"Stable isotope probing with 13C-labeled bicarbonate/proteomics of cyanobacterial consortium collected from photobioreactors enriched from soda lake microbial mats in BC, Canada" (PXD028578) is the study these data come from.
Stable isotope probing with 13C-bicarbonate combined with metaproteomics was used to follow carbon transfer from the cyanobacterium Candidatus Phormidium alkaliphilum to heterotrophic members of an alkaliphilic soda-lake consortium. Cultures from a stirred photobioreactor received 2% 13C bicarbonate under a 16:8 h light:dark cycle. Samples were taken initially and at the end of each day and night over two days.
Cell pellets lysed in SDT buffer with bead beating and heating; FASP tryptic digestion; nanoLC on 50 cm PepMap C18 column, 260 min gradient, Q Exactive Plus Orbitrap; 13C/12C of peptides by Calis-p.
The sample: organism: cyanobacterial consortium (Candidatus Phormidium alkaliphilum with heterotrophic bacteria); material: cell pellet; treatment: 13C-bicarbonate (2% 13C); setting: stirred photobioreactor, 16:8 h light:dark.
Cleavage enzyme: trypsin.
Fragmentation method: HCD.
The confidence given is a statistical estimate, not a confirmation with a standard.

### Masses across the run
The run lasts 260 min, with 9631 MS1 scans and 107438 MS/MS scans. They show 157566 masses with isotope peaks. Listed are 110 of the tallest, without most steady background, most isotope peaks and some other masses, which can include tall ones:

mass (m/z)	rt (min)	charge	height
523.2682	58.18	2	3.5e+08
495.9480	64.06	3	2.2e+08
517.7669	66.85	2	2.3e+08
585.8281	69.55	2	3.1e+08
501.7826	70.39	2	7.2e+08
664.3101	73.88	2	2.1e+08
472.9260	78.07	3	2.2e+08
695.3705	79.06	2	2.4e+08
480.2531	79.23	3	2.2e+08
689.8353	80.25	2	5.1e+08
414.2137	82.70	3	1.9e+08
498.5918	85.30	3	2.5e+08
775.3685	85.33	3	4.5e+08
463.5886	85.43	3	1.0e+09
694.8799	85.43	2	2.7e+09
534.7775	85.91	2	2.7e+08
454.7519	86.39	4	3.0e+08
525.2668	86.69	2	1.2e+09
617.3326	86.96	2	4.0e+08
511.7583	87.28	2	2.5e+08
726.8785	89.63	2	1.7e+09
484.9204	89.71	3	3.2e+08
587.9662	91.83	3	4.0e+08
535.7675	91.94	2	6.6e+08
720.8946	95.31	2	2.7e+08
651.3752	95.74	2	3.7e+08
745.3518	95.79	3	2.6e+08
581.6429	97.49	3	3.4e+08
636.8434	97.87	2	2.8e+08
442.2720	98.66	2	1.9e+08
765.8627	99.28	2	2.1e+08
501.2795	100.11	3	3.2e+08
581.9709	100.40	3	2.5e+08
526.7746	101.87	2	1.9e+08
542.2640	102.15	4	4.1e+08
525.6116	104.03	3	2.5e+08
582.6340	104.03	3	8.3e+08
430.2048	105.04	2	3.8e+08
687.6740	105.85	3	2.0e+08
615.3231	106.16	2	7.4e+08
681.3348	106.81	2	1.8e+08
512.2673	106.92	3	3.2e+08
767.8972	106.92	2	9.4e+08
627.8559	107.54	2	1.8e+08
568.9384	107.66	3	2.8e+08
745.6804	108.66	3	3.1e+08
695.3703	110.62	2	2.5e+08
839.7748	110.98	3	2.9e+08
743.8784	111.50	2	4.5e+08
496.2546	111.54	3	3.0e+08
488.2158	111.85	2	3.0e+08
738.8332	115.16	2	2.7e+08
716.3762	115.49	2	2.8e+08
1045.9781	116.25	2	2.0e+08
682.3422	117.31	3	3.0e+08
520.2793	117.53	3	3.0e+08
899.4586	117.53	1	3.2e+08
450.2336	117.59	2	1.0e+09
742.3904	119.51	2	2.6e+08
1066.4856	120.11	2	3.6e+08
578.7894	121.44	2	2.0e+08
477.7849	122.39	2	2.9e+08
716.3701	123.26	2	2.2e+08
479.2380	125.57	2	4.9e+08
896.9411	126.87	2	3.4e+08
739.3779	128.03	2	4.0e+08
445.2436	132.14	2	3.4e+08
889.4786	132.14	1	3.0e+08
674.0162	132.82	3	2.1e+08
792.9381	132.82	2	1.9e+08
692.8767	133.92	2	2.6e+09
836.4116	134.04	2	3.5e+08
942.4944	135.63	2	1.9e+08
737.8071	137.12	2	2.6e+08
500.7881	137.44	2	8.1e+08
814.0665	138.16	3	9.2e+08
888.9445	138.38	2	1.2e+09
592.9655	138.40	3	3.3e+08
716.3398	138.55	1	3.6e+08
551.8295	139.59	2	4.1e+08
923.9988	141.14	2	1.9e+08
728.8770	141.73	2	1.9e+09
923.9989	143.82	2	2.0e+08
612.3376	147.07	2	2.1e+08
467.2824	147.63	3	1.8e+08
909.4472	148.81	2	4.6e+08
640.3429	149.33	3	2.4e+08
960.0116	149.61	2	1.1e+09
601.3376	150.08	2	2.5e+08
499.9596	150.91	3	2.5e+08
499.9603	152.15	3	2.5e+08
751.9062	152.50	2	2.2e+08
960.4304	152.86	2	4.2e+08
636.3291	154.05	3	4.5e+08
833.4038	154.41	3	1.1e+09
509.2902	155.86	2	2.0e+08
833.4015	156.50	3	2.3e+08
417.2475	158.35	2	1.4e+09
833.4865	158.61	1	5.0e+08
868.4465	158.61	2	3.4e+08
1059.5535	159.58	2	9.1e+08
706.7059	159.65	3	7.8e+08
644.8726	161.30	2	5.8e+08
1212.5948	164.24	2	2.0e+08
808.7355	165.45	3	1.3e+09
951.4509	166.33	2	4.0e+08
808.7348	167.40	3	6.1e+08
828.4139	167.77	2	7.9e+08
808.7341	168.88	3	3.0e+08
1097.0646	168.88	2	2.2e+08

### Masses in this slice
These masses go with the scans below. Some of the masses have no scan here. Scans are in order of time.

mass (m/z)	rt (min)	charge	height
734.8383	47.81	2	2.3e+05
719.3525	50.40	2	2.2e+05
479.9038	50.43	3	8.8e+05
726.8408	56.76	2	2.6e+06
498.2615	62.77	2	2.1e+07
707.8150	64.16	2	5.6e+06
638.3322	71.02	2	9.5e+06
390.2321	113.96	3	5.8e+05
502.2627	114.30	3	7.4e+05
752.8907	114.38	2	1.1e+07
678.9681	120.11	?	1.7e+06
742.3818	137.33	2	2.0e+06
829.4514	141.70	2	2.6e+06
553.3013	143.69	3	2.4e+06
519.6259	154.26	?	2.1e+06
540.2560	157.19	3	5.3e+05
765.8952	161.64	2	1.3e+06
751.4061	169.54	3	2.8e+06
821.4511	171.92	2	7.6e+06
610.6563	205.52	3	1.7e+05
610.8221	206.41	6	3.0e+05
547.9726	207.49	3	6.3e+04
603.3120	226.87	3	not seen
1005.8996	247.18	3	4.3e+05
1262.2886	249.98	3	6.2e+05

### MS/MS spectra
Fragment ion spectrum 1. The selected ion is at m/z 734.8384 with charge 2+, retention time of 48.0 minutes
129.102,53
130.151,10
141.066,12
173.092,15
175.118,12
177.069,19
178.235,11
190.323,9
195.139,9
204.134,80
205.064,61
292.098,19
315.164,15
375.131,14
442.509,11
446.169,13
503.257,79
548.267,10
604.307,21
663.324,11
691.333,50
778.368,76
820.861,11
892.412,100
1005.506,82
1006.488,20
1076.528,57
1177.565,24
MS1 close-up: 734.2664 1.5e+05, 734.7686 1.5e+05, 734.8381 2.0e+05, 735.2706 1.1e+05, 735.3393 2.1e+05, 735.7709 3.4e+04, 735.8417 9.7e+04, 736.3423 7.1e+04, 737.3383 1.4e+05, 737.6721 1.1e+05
Fragment assignments:
- y1 +R, 175.118
- y5, 503.257
- y6 +T, 604.307
- y7 +S, 691.333
- y8 +S, 778.368
- y9 +N, 892.412
- y10 +L, 1005.506
- y11 +A, 1076.528
- y12 +T, 1177.565
- b2 +M(+15.99)G, 205.064
- b3 +S, 292.098
- b2-CH4SO, 141.066
- b4-H2O, 375.131
- b5-H2O, 446.169
- a2, 177.069
- int(TA), 173.092
- int(LNS), 315.164
Candidate sequences:
  M(+15.99)GSTALNSSTPSGSR	99%

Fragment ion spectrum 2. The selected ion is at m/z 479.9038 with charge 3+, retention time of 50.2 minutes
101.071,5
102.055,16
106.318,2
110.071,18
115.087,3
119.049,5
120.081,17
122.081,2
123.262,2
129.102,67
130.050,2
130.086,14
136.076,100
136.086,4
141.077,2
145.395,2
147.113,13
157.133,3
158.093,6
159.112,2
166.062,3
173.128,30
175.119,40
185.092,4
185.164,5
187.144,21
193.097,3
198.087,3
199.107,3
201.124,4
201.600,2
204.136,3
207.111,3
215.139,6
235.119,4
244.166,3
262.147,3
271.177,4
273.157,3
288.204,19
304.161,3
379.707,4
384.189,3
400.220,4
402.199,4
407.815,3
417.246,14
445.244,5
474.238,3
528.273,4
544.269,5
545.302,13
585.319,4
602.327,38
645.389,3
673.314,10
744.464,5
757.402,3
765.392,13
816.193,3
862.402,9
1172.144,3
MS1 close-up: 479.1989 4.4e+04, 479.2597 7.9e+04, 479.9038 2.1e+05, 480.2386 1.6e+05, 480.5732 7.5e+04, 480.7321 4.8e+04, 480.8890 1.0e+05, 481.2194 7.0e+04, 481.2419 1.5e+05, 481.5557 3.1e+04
Fragment assignments:
- y1 +R, 175.119
- y2 +L, 288.204
- y3 +E, 417.246
- y4 +Q, 545.302
- y5 +G, 602.327
- y6 +Y, 765.392
- b3 +SGK, 273.157
- b4 +E, 402.199
- b4(2+), 201.600
- b6 +AA, 544.269
- b7 +E, 673.314
- y1-NH3, 158.093
- y2-NH3, 271.177
- y3-NH3, 400.220
- y4-NH3, 528.273
- y8-H2O(2+), 474.238
- b4-H2O, 384.189
- imm Q, 101.071
- imm E, 102.055
- imm Y, 136.076
Candidate sequences:
  SGKEAAEYGQELR	99%

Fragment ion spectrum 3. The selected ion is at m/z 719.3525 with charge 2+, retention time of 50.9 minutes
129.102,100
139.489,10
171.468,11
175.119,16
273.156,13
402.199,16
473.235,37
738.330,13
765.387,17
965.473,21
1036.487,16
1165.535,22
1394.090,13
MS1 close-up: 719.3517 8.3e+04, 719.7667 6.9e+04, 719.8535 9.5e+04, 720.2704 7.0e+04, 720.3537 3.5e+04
The same neutral mass as scan 2, at another charge. Recurring here: that scan's b3, b4, y1 and y6.
Fragment assignments:
- y1 +R, 175.119
- y6, 765.387
- y8 +AE, 965.473
- y10 +EA, 1165.535
- b3 +SGK, 273.156
- b4 +E, 402.199
- b5 +A, 473.235
Candidate sequences:
  SGKEAAEYGQELR	90%

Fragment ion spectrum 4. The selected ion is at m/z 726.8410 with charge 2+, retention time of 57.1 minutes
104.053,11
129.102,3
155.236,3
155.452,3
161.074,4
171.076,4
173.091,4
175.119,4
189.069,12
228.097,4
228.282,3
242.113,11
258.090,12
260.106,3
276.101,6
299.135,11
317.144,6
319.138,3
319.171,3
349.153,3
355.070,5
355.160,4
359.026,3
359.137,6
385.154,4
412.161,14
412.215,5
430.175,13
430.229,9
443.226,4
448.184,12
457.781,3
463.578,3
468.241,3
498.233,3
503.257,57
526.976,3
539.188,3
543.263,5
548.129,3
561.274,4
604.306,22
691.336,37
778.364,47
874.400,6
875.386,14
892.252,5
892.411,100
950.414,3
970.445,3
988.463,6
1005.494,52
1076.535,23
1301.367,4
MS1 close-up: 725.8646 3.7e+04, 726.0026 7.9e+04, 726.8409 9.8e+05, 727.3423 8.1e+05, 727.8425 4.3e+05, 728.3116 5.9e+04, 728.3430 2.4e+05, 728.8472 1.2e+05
Against scan 1, the neutral mass is about 15.99 Da lighter. Shared peaks include scan 1's y1, y5, y6, y7, y8, y9, y10 and y11. Shifted by that mass: that scan's b2 to 189.069, b3 to 276.101.
Fragment assignments:
- y1 +R, 175.119
- y3 +GS, 319.171
- y5 +PS, 503.257
- y6 +T, 604.306
- y7 +S, 691.336
- y8 +S, 778.364
- y9 +N, 892.411
- y10 +L, 1005.494
- y11 +A, 1076.535
- b2 +MG, 189.069
- b3 +S, 276.101
- b5 +TA, 448.184
- b6 +L, 561.274
- b10, 950.414
- y9-H2O, 874.400
- y9-NH3, 875.386
- y10-NH3, 988.463
- b3-H2O, 258.090
- b4-H2O, 359.137
- b5-H2O, 430.175
- b6-H2O, 543.263
- a2, 161.074
- int(TA), 173.091
- int(PSG), 242.113
- int(GSTA), 317.144
- imm M, 104.053
Candidate sequences:
  MGSTALNSSTPSGSR	99%

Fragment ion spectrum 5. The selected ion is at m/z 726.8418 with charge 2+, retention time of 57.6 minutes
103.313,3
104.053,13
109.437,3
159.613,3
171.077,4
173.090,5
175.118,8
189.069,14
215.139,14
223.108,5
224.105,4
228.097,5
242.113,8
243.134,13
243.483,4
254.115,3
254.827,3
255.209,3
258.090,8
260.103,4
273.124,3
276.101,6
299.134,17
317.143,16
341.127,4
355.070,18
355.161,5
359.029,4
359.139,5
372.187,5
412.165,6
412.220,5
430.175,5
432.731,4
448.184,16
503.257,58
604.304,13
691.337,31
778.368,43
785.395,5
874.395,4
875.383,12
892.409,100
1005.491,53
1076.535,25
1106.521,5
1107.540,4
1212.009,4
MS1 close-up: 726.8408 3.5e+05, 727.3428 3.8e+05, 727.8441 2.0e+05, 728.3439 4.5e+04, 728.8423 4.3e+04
The same precursor as scan 4. Recurring here: scan 4's y1, y5, y6, y7, y8, y9, y10 and y11.
Fragment assignments:
- y1 +R, 175.118
- y5, 503.257
- y6 +T, 604.304
- y7 +S, 691.337
- y8 +S, 778.368
- y9 +N, 892.409
- y10 +L, 1005.491
- y11 +A, 1076.535
- b2 +MG, 189.069
- b3 +S, 276.101
- b5 +TA, 448.184
- y9-H2O, 874.395
- y9-NH3, 875.383
- b3-H2O, 258.090
- b4-H2O, 359.139
- b5-H2O, 430.175
- int(TA), 173.090
- int(PSG-H2O), 224.105
- int(PSG), 242.113
- int(GSTA), 317.143
- imm M, 104.053
Candidate sequences:
  MGSTALNSSTPSGSR	99%

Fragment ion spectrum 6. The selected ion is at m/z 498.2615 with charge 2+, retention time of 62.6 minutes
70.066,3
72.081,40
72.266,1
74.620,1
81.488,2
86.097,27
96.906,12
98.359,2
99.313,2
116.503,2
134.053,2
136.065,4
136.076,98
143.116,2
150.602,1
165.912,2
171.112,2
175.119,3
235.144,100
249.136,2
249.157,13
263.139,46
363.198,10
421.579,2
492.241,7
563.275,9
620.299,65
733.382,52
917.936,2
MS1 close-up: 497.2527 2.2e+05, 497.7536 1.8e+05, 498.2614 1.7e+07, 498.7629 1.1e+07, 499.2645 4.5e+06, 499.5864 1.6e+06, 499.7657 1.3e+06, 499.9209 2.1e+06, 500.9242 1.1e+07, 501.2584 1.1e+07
Fragment assignments:
- y1 +R, 175.119
- y3 +TS, 363.198
- y4 +E, 492.241
- y5 +A, 563.275
- y6 +G, 620.299
- y7 +L, 733.382
- b2 +VY, 263.139
- a2, 235.144
- int(LG-CO), 143.116
- int(LG), 171.112
- imm V, 72.081
- imm L/I, 86.097
- imm Y, 136.076
Candidate sequences:
  VYLGAETSR	99%

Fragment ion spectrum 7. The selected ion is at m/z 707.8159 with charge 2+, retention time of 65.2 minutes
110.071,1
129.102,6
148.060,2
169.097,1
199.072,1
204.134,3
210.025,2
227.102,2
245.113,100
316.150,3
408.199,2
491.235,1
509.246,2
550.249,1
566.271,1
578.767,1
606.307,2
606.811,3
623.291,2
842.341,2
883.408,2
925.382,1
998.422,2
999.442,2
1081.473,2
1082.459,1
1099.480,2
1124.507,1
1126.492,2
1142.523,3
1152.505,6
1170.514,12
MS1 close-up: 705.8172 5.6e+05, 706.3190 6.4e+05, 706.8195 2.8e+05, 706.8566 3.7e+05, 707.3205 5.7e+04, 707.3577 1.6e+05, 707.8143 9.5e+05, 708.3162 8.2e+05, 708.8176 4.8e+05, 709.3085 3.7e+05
Fragment assignments:
- y1 +E, 148.060
- y2 +P, 245.113
- y3 +A, 316.150
- b5, 408.199
- b6 +T, 509.246
- b7 +G, 566.271
- b8 +G, 623.291
- b10 +PY, 883.408
- b11 +D, 998.422
- b12 +T, 1099.480
- b12(2+), 550.249
- b13 +A, 1170.514
- y2-H2O, 227.102
- y11-H2O, 1126.492
- b6-H2O, 491.235
- b12-H2O, 1081.473
- b13-H2O, 1152.505
- a2, 129.102
- a13, 1142.523
- int(AP), 169.097
- imm H, 110.071
Candidate sequences:
  GVGGHTGGPYDTAPE	99%

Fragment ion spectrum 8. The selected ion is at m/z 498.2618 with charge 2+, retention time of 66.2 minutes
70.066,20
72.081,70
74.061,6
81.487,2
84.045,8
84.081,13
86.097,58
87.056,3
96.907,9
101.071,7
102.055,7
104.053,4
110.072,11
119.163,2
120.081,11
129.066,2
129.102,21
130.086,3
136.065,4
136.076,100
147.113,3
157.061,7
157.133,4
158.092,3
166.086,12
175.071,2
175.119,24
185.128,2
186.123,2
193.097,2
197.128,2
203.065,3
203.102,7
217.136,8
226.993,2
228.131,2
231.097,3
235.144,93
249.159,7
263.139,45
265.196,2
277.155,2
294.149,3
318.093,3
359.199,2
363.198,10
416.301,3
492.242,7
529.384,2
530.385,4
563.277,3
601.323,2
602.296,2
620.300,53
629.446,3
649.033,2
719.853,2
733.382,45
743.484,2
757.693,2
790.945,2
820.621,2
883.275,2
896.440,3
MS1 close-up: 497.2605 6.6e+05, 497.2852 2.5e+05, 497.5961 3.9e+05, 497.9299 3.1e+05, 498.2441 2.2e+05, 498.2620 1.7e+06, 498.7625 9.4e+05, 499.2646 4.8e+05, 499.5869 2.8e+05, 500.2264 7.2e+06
Same precursor as scan 6, but 4 min later. Shared peaks include scan 6's b2, y1, y3, y4, y5, y6 and y7.
Fragment assignments:
- y1 +R, 175.119
- y3 +TS, 363.198
- y4 +E, 492.242
- y5 +A, 563.277
- y6 +G, 620.300
- y7 +L, 733.382
- y8 +Y, 896.440
- b2 +VY, 263.139
- y1-NH3, 158.092
- a2, 235.144
- int(GA-CO), 101.071
- int(GA), 129.066
- int(ET-CO), 203.102
- int(ET), 231.097
- int(YL-CO), 249.159
- int(YL), 277.155
- imm V, 72.081
- imm T, 74.061
- imm E-H2O, 84.045
- imm L/I, 86.097
- imm E, 102.055
- imm Y, 136.076
Candidate sequences:
  VYLGAETSR	99%

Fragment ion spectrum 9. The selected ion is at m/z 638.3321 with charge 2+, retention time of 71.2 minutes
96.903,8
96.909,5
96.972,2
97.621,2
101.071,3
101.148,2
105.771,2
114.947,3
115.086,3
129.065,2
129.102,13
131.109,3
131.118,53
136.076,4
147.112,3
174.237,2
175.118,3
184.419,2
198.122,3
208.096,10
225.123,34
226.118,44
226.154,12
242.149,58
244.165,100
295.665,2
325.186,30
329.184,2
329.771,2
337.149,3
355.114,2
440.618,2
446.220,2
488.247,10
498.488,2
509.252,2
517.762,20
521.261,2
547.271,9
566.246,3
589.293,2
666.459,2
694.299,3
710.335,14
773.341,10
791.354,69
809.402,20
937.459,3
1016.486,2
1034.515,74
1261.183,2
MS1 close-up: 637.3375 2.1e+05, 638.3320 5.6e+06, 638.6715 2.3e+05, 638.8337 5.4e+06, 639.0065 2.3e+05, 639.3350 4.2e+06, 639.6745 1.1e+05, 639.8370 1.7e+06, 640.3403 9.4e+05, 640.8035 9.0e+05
Fragment assignments:
- y1 +K, 147.112
- y2 +P, 244.165
- y4 +SD, 446.220
- y5 +T, 547.271
- y6 +Y, 710.335
- y7 +V, 809.402
- y8 +Q, 937.459
- y9 +P, 1034.515
- y9(2+), 517.762
- b2 +IQ, 242.149
- y1-H2O, 129.102
- y2-H2O, 226.154
- y9-NH3(2+), 509.252
- b2-NH3, 225.123
- int(QP-CO), 198.122
- int(QP), 226.118
- int(PQV), 325.186
- int(PQVY), 488.247
- int(PQVYT), 589.293
- imm Q, 101.071
- imm Y, 136.076
Candidate sequences:
  IQPQVYTSDPK	99%

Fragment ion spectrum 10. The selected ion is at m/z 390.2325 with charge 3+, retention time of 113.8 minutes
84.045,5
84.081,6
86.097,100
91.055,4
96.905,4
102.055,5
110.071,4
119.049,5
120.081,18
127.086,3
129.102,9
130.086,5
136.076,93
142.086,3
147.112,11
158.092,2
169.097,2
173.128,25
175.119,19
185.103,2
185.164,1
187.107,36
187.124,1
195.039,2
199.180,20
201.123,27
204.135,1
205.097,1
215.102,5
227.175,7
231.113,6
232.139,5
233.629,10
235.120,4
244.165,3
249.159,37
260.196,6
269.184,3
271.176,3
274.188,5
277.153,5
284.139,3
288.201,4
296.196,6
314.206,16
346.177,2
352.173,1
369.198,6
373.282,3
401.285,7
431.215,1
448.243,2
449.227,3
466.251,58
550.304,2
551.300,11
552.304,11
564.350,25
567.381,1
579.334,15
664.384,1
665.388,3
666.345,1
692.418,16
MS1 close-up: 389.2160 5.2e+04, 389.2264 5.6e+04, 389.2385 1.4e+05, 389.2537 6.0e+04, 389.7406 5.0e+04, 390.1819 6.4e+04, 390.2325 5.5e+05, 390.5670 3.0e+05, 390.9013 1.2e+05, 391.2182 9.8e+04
Fragment assignments:
- y1 +R, 175.119
- y2 +G, 232.139
- y3 +H, 369.198
- y3(2+), 185.103
- y4 +P, 466.251
- y4(2+), 233.629
- y5 +I, 579.334
- y6 +I, 692.418
- b2 +YL, 277.153
- y1-NH3, 158.092
- y3-NH3, 352.173
- y4-H2O, 448.243
- y4-NH3, 449.227
- b3-H2O, 346.177
- a2, 249.159
- int(LS-CO), 173.128
- int(LI-CO), 199.180
- int(LS), 201.123
- int(LI), 227.175
- int(PH), 235.120
- int(LSL-H2O), 296.196
- int(LSL), 314.206
- imm L/I, 86.097
- imm H, 110.071
- imm Y, 136.076
Candidate sequences:
  YLSLIIPHGR	99%

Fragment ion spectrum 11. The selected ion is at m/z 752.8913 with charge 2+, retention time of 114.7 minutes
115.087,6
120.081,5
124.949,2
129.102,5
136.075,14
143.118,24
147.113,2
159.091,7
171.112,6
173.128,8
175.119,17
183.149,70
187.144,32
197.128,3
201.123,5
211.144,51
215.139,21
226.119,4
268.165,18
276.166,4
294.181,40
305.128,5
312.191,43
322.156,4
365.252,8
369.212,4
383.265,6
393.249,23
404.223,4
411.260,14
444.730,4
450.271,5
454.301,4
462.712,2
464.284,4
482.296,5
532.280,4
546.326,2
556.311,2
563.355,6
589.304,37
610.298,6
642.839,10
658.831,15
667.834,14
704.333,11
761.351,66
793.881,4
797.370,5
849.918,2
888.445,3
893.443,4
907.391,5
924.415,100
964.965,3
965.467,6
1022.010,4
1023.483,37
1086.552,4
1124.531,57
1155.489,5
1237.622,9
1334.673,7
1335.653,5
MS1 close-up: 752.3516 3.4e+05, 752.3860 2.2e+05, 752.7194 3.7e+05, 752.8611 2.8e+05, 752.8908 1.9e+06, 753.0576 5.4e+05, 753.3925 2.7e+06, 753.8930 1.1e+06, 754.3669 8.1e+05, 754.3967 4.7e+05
Fragment assignments:
- y1 +R, 175.119
- y2 +T, 276.166
- y3 +Q, 404.223
- y4 +Q, 532.280
- y5 +G, 589.304
- y6 +D, 704.333
- y7 +G, 761.351
- y8 +Y, 924.415
- y8(2+), 462.712
- y9 +V, 1023.483
- y10 +T, 1124.531
- y11 +L, 1237.622
- y12 +P, 1334.673
- y12(2+), 667.834
- b2 +GI, 171.112
- b3 +P, 268.165
- b5 +LT, 482.296
- y8-NH3, 907.391
- y12-H2O(2+), 658.831
- b5-H2O, 464.284
- b6-H2O, 563.355
- a2, 143.118
- a5, 454.301
- int(TV-CO), 173.128
- int(IP-CO), 183.149
- int(LT-CO), 187.144
- int(LT-H2O), 197.128
- int(TV), 201.123
- int(IP), 211.144
- int(LT), 215.139
- int(PLT-H2O), 294.181
- int(PLT), 312.191
- int(PLTV), 411.260
- imm Y, 136.075
Candidate sequences:
  GIPLTVYGDGQQTR	99%

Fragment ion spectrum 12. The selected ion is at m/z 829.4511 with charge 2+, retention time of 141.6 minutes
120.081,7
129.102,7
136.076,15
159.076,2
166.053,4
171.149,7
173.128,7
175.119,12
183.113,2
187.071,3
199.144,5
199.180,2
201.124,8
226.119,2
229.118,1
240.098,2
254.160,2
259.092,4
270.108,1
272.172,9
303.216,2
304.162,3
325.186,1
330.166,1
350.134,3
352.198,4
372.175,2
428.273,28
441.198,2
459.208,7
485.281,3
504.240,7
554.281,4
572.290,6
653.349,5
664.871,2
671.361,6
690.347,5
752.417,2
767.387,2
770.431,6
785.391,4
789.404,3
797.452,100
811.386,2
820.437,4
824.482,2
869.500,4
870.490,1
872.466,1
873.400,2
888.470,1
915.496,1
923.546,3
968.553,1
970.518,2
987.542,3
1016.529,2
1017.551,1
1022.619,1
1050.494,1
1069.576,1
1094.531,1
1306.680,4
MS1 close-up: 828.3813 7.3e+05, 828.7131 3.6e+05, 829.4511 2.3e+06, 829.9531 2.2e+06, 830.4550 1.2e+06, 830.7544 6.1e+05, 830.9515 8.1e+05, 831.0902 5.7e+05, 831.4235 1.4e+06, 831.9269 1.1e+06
Fragment assignments:
- y1 +R, 175.119
- y2 +P, 272.172
- y3 +R, 428.273
- y6 +VM(+15.99)D, 789.404
- y7 +V, 888.470
- y8 +V, 987.542
- y11(2+) +ELV, 664.871
- b2 +SI, 201.124
- b3 +E, 330.166
- b4 +E, 459.208
- b5 +L, 572.290
- b6 +V, 671.361
- b7 +V, 770.431
- b8 +V, 869.500
- y2-H2O, 254.160
- y8-CH4SO, 923.546
- y8-NH3, 970.518
- y9-NH3, 1069.576
- b2-H2O, 183.113
- b4-H2O, 441.198
- b5-H2O, 554.281
- b6-H2O, 653.349
- b7-H2O, 752.417
- a2, 173.128
- precursor-CH4SO(2+), 797.452
- precursor-H2O(2+), 820.437
- int(IEE), 372.175
Candidate sequences:
  SIEELVVVVM(+15.99)DRPR	99%

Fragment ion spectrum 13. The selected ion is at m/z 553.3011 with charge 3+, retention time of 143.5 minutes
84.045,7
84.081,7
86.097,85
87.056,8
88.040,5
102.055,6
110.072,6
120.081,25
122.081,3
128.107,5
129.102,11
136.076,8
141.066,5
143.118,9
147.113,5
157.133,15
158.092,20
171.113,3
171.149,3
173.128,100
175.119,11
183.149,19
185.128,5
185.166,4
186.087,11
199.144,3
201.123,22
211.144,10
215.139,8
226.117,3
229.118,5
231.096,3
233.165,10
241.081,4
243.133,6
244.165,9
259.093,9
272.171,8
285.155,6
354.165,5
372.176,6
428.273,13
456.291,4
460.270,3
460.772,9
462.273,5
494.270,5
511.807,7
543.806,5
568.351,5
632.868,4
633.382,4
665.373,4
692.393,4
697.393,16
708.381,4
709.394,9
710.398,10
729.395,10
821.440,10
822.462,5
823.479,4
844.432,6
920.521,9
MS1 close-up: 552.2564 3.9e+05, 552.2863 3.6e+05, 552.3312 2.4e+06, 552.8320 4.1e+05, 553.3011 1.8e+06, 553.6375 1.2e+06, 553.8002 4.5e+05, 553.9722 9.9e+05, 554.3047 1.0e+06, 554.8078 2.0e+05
The same neutral mass as scan 12, at another charge, but 2 min later. The peaks in common include that scan's b2, y1, y2 and y3.
Fragment assignments:
- y1 +R, 175.119
- y2 +P, 272.171
- y3 +R, 428.273
- y8(2+), 494.270
- y9(2+) +V, 543.806
- y12(2+) +EEL, 729.395
- b2 +SI, 201.123
- y1-NH3, 158.092
- y8-CH4SO(2+), 462.273
- y9-CH4SO(2+), 511.807
- y12-CH4SO(2+), 697.393
- a2, 173.128
- int(VV-CO), 171.149
- int(VV), 199.144
- int(IE-CO), 215.139
- int(EE-CO), 231.096
- int(EE-H2O), 241.081
- int(IE), 243.133
- int(EE), 259.093
- int(IEE-H2O), 354.165
- int(IEE), 372.176
- imm E-H2O, 84.045
- imm L/I, 86.097
- imm D, 88.040
- imm E, 102.055
Candidate sequences:
  SIEELVVVVM(+15.99)DRPR	90%

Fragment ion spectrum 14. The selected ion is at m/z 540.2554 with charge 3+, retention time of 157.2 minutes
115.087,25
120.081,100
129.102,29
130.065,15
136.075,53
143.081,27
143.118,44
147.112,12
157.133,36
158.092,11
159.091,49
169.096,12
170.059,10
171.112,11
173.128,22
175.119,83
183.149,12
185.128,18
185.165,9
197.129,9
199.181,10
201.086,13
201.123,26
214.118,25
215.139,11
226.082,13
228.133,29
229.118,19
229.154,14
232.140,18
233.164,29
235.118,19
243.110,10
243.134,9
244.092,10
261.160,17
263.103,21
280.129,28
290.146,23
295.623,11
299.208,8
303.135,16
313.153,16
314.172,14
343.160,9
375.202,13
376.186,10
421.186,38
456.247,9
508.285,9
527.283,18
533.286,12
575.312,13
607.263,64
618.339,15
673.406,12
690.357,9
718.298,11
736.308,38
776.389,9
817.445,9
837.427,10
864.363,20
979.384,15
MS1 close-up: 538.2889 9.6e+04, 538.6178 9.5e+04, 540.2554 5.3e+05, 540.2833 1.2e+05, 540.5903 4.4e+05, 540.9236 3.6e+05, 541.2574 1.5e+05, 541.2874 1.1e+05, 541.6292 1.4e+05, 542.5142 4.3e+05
Fragment assignments:
- y1 +R, 175.119
- y2 +D, 290.146
- y3 +M, 421.186
- y4 +W, 607.263
- y5 +E, 736.308
- y7 +GA, 864.363
- y8 +D, 979.384
- b2 +AA, 143.081
- b3 +A, 214.118
- b5 +IE, 456.247
- b6 +A, 527.283
- y1-NH3, 158.092
- y4-NH3(2+), 295.623
- y5-H2O, 718.298
- a2, 115.087
- int(DGA), 244.092
- int(AIE), 314.172
- imm W, 159.091
Candidate sequences:
  AAAIEALDGAEWMDR	99%

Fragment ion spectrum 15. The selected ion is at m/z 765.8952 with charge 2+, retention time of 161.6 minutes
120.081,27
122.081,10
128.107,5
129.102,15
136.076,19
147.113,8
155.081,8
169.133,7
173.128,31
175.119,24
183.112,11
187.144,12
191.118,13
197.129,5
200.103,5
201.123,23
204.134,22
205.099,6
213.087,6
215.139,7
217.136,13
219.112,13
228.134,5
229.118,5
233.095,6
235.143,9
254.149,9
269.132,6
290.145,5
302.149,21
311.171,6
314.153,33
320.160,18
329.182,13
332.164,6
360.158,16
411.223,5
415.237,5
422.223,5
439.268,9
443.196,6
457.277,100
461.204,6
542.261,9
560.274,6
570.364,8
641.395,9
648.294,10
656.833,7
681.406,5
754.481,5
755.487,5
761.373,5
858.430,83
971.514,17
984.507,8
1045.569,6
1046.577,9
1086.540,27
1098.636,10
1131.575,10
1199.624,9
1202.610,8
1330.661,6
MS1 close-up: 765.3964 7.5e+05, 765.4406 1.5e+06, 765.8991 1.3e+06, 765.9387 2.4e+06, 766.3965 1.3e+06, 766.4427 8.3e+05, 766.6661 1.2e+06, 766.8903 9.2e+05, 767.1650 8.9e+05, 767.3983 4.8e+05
Fragment assignments: no assignments
Candidate sequences: no confident match

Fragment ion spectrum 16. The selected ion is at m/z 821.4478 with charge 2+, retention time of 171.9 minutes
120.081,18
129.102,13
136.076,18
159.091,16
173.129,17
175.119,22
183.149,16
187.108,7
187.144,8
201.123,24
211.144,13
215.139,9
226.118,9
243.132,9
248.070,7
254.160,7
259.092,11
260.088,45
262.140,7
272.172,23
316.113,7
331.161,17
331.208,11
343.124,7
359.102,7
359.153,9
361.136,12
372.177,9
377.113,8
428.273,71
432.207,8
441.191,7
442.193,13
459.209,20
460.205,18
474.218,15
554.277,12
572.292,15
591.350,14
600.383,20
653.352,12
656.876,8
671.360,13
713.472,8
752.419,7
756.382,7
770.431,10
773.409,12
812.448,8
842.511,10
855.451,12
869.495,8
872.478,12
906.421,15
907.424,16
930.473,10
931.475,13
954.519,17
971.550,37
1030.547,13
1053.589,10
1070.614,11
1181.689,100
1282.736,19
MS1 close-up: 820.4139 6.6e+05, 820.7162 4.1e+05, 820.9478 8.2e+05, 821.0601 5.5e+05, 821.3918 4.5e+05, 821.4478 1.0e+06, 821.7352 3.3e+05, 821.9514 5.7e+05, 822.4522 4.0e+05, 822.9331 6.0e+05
Against scan 13, the neutral mass is about 16.00 Da lighter. The peaks in common include scan 13's b2, y1, y2 and y3.
Fragment assignments:
- y1 +R, 175.119
- y2 +P, 272.172
- y3 +R, 428.273
- y6 +VMD, 773.409
- y7 +V, 872.478
- y8 +V, 971.550
- y9 +V, 1070.614
- y11(2+) +EL, 656.876
- b2 +SI, 201.123
- b4 +EE, 459.209
- b5 +L, 572.292
- b6 +V, 671.360
- b7 +V, 770.431
- b8 +V, 869.495
- y2-H2O, 254.160
- y6-NH3, 756.382
- y7-NH3, 855.451
- y8-NH3, 954.519
- y9-NH3, 1053.589
- b5-H2O, 554.277
- b6-H2O, 653.352
- b7-H2O, 752.419
- a2, 173.129
- precursor-H2O(2+), 812.448
- int(IE-CO), 215.139
- int(IE), 243.132
- int(EE), 259.092
- int(IEE), 372.177
Candidate sequences:
  SIEELVVVVMDRPR	90%

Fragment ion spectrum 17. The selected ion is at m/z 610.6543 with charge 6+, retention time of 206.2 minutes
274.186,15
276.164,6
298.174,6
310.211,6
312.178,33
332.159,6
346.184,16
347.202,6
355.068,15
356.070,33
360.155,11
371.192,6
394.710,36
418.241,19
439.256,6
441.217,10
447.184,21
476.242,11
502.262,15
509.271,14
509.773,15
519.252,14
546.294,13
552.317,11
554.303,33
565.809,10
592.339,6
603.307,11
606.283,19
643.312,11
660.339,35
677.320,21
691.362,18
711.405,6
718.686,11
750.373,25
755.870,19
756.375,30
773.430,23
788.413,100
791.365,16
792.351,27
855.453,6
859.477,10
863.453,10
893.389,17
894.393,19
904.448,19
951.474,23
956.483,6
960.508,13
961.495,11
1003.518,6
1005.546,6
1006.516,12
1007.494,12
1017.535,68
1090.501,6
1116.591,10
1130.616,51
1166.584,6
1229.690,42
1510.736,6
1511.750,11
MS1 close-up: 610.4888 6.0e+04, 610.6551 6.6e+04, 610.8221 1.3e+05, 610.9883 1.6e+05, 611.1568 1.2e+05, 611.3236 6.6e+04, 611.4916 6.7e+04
Fragment assignments:
- y2 +HR, 312.178
- y3 +E, 441.217
- y4 +L, 554.303
- y5 +H, 691.362
- y5(2+), 346.184
- y6 +P, 788.413
- y6(2+), 394.710
- y7 +Y, 951.474
- y7(2+), 476.242
- y12, 1510.736
- y12(2+), 755.870
- b5, 592.339
- b9, 1017.535
- b9(2+), 509.271
- b10 +I, 1130.616
- b10(2+), 565.809
- b11 +V, 1229.690
- int(PFS), 332.159
- int(PFSD), 447.184
- b9(2+) isotope, 509.773
- y12(2+) isotope, 756.375
- y12 isotope, 1511.750
Candidate sequences:
  LLLDHPNVDIVYLGGQGSAGKPFSDIYPHLEHR picked at isotope +1	90%

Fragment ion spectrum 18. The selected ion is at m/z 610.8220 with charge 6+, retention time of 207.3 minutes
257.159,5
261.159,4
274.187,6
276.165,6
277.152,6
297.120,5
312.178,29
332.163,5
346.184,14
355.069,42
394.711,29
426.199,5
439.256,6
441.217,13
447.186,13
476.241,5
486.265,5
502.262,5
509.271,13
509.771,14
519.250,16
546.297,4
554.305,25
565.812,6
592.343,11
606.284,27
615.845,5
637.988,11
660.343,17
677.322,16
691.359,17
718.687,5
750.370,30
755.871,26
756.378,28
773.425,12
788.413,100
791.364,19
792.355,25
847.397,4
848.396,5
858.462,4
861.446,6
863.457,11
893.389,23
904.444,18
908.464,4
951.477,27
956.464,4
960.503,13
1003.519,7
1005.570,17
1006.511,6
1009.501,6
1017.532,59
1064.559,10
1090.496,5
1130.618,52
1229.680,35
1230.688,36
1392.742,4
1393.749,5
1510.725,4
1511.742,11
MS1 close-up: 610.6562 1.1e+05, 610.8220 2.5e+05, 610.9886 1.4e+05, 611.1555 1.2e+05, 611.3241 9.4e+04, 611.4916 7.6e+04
Fragment assignments:
- y2 +HR, 312.178
- y3 +E, 441.217
- y4 +L, 554.305
- y5 +H, 691.359
- y5(2+), 346.184
- y6 +P, 788.413
- y6(2+), 394.711
- y7 +Y, 951.477
- y7(2+), 476.241
- y8 +I, 1064.559
- y12, 1510.725
- y12(2+), 755.871
- b5, 592.343
- b9, 1017.532
- b9(2+), 509.271
- b10 +I, 1130.618
- b10(2+), 565.812
- b11 +V, 1229.680
- b12 +Y, 1392.742
- b14-NH3(2+), 773.425
- int(AGK), 257.159
- int(YL), 277.152
- int(PNVD), 426.199
- int(PFSD), 447.186
- b9(2+) isotope, 509.771
- y12(2+) isotope, 756.378
- b11 isotope, 1230.688
- b12 isotope, 1393.749
Candidate sequences:
  LLLDHPNVDIVYLGGQGSAGKPFSDIYPHLEHR picked at isotope +2	90%

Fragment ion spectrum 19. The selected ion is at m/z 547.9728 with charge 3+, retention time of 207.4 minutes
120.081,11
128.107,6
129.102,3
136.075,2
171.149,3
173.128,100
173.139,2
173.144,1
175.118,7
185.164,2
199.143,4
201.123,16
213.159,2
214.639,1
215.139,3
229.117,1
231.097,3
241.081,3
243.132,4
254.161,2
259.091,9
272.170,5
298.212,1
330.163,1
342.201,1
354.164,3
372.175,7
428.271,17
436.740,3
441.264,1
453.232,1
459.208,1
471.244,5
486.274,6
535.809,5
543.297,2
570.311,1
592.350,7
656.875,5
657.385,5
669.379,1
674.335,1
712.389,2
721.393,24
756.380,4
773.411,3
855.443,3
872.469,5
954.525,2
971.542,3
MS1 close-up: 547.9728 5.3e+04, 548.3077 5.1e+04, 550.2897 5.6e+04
The same neutral mass as scan 16, at another charge, but 35 min later. The peaks in common include that scan's b4, y1, y2, y3, y6, y7, y8 and y11(2+).
Fragment assignments:
- y1 +R, 175.118
- y2 +P, 272.170
- y3 +R, 428.271
- y3(2+), 214.639
- y4 +D, 543.297
- y5 +M, 674.335
- y6 +V, 773.411
- y7 +V, 872.469
- y7(2+), 436.740
- y8 +V, 971.542
- y8(2+), 486.274
- y9(2+) +V, 535.809
- y10(2+) +L, 592.350
- y11(2+) +E, 656.875
- y12(2+) +E, 721.393
- b2 +SI, 201.123
- b3 +E, 330.163
- b4 +E, 459.208
- y2-H2O, 254.161
- y6-NH3, 756.380
- y7-NH3, 855.443
- y12-H2O(2+), 712.389
- a2, 173.128
- int(VV-CO), 171.149
- int(LV-CO), 185.164
- int(VV), 199.143
- int(LV), 213.159
- int(IE-CO), 215.139
- int(EE-CO), 231.097
- int(EE-H2O), 241.081
- int(IE), 243.132
- int(EE), 259.091
- int(VVV), 298.212
- int(ELV), 342.201
- int(IEE-H2O), 354.164
- int(IEE), 372.175
- int(EELV), 471.244
Candidate sequences:
  SIEELVVVVMDRPR	99%

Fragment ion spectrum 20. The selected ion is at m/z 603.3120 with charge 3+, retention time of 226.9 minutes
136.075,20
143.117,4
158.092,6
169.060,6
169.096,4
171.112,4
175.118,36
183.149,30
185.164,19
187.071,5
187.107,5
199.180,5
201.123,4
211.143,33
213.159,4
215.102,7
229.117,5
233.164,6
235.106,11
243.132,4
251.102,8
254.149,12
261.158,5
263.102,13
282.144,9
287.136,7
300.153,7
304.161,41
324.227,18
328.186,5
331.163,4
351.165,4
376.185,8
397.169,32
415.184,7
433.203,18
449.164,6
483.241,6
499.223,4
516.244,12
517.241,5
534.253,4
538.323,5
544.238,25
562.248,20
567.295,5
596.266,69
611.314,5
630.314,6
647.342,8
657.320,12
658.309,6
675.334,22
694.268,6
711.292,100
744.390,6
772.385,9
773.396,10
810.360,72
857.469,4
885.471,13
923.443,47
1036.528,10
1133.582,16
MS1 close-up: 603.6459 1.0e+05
Fragment assignments:
- y1 +R, 175.118
- y2 +E, 304.161
- y3 +E, 433.203
- y4 +Y, 596.266
- y5 +D, 711.292
- y6 +V, 810.360
- y7 +L, 923.443
- y8 +L, 1036.528
- y9 +P, 1133.582
- y9(2+), 567.295
- b2 +EG, 187.071
- b3 +I, 300.153
- b4 +D, 415.184
- b5 +F, 562.248
- b6 +L, 675.334
- b7 +P, 772.385
- b8 +L, 885.471
- y1-NH3, 158.092
- y2-NH3, 287.136
- y5-NH3, 694.268
- b2-H2O, 169.060
- b3-H2O, 282.144
- b4-H2O, 397.169
- b5-H2O, 544.238
- b6-H2O, 657.320
- a5, 534.253
- a6, 647.342
- a7, 744.390
- a8, 857.469
- int(GI-CO), 143.117
- int(GI), 171.112
- int(LP-CO), 183.149
- int(LV-CO), 185.164
- int(VD-CO), 187.107
- int(ID-CO), 201.123
- int(LP), 211.143
- int(LV), 213.159
- int(VD), 215.102
- int(ID), 229.117
- int(FL-CO), 233.164
- int(DF-CO), 235.106
- int(FL), 261.158
- int(DF), 263.102
- int(LPL), 324.227
- int(LVD), 328.186
- int(IDF), 376.185
- int(PLLVD), 538.323
- imm Y, 136.075
Candidate sequences:
  EGIDFLPLLVDYEER	90%

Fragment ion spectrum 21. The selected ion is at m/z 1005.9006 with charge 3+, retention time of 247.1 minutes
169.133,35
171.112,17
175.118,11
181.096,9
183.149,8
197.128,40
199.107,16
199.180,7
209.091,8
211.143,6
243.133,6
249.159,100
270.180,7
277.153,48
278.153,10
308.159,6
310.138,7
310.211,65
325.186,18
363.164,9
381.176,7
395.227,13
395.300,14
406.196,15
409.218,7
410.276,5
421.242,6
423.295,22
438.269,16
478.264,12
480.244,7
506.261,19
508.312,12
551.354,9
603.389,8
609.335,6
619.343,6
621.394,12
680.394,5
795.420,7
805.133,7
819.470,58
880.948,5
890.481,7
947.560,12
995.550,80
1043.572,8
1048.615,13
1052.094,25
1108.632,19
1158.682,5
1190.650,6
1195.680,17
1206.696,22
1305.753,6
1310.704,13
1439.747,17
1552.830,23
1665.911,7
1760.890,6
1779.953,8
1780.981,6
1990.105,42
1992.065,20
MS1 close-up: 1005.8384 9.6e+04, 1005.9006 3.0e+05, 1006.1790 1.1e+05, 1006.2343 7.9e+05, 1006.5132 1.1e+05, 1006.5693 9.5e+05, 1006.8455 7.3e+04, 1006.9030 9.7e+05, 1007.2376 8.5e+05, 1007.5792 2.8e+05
Fragment assignments:
- y1 +R, 175.118
- y3 +SF, 409.218
- y5 +SL, 609.335
- y7 +PL, 819.470
- y8 +K, 947.560
- y9 +T, 1048.615
- y10 +F, 1195.680
- y11 +D, 1310.704
- y12 +E, 1439.747
- y13 +L, 1552.830
- y14 +I, 1665.911
- y15 +N, 1779.953
- y15(2+), 890.481
- y17 +PI, 1990.105
- y17(2+), 995.550
- y18(2+) +L, 1052.094
- y19(2+) +L, 1108.632
- y21(2+) +PV, 1206.696
- y23(2+) +PT, 1305.753
- b2 +YI, 277.153
- b3 +E, 406.196
- y18-NH3(2+), 1043.572
- a2, 249.159
- int(PV-CO), 169.133
- int(PT-CO), 171.112
- int(PT-H2O), 181.096
- int(LP-CO), 183.149
- int(PV), 197.128
- int(PT), 199.107
- int(LP), 211.143
- int(IE), 243.133
- int(PVL), 310.211
- int(PIN), 325.186
- int(PTPV), 395.227
- int(PVLL), 423.295
- int(LPIN), 438.269
- int(PTPVL), 508.312
- int(PINIL), 551.354
- int(PTPVLL), 621.394
- int(PINILE), 680.394
Candidate sequences:
  YIEPTPVLLPINILEDFTKPLSLSFR	99%

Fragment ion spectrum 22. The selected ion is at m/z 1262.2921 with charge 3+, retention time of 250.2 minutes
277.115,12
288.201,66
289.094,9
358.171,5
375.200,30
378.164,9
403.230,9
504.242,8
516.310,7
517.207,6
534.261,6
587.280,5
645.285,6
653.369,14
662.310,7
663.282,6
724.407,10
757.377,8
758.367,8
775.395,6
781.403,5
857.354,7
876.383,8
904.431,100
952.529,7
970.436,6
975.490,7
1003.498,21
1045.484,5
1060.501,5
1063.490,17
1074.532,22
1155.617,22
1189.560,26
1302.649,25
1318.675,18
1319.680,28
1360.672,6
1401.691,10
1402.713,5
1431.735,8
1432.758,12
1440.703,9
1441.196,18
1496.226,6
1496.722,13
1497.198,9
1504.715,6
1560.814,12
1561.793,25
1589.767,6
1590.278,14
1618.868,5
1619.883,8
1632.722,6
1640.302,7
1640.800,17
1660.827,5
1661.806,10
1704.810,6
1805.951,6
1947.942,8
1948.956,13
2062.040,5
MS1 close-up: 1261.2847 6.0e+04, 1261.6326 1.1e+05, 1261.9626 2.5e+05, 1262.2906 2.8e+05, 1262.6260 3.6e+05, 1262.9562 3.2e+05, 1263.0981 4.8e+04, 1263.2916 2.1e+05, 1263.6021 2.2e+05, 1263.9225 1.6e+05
Fragment assignments:
- y2 +IR, 288.201
- y3 +D, 403.230
- y4 +L, 516.310
- y5 +H, 653.369
- y6 +A, 724.407
- y8 +N(+0.98)L, 952.529
- y11 +YGF, 1319.680
- y12 +I, 1432.758
- y13 +E, 1561.793
- y13(2+), 781.403
- y16 +C(+57.02)QV, 1948.956
- y17 +I, 2062.040
- y23(2+), 1360.672
- y24(2+) +C(+57.02), 1440.703
- y25(2+) +Q, 1504.715
- y27(2+) +GL, 1589.767
- y28(2+) +T, 1640.302
- y29(2+) +E, 1704.810
- b3 +NLF, 375.200
- b4 +E, 504.242
- b6 +TG, 662.310
- b7 +L, 775.395
- b9 +QC(+57.02), 1063.490
- y11-NH3, 1302.649
- y25-NH3(2+), 1496.226
- b3-NH3, 358.171
- b5-H2O, 587.280
- b6-NH3, 645.285
- b7-H2O, 757.377
- b7-NH3, 758.367
- b9-H2O, 1045.484
- int(FE), 277.115
- int(QC(+57.02)), 289.094
- int(FET), 378.164
- int(C(+57.02)QVE), 517.207
- y24(2+) isotope, 1441.196
- y25-NH3(2+) isotope, 1496.722
- y27(2+) isotope, 1590.278
- y28(2+) isotope, 1640.800
Candidate sequences:
  NLFETGLQC(+57.02)SELDTLIC(+57.02)QVEIYGFN(+0.98)LAHLDIR picked at isotope +2	85%
  something else	15%

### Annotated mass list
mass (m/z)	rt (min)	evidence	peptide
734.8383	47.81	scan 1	M(+15.99)GSTALNSSTPSGSR
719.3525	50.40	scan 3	SGKEAAEYGQELR
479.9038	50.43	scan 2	SGKEAAEYGQELR
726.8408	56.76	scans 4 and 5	MGSTALNSSTPSGSR
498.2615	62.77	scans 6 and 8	VYLGAETSR
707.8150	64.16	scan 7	GVGGHTGGPYDTAPE
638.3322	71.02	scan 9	IQPQVYTSDPK
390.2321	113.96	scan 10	YLSLIIPHGR
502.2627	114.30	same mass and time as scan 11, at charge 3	GIPLTVYGDGQQTR
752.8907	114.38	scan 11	GIPLTVYGDGQQTR
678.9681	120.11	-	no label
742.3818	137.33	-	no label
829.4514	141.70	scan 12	SIEELVVVVM(+15.99)DRPR
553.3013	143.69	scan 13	SIEELVVVVM(+15.99)DRPR
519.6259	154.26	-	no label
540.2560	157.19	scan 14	AAAIEALDGAEWMDR
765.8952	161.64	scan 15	no label
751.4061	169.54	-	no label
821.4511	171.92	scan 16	SIEELVVVVMDRPR
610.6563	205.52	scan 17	LLLDHPNVDIVYLGGQGSAGKPFSDIYPHLEHR picked at isotope +1
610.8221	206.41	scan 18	LLLDHPNVDIVYLGGQGSAGKPFSDIYPHLEHR picked at isotope +2
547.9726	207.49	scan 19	SIEELVVVVMDRPR
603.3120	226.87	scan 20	EGIDFLPLLVDYEER
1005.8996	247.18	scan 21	YIEPTPVLLPINILEDFTKPLSLSFR
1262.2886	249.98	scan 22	NLFETGLQC(+57.02)SELDTLIC(+57.02)QVEIYGFN(+0.98)LAHLDIR picked at isotope +2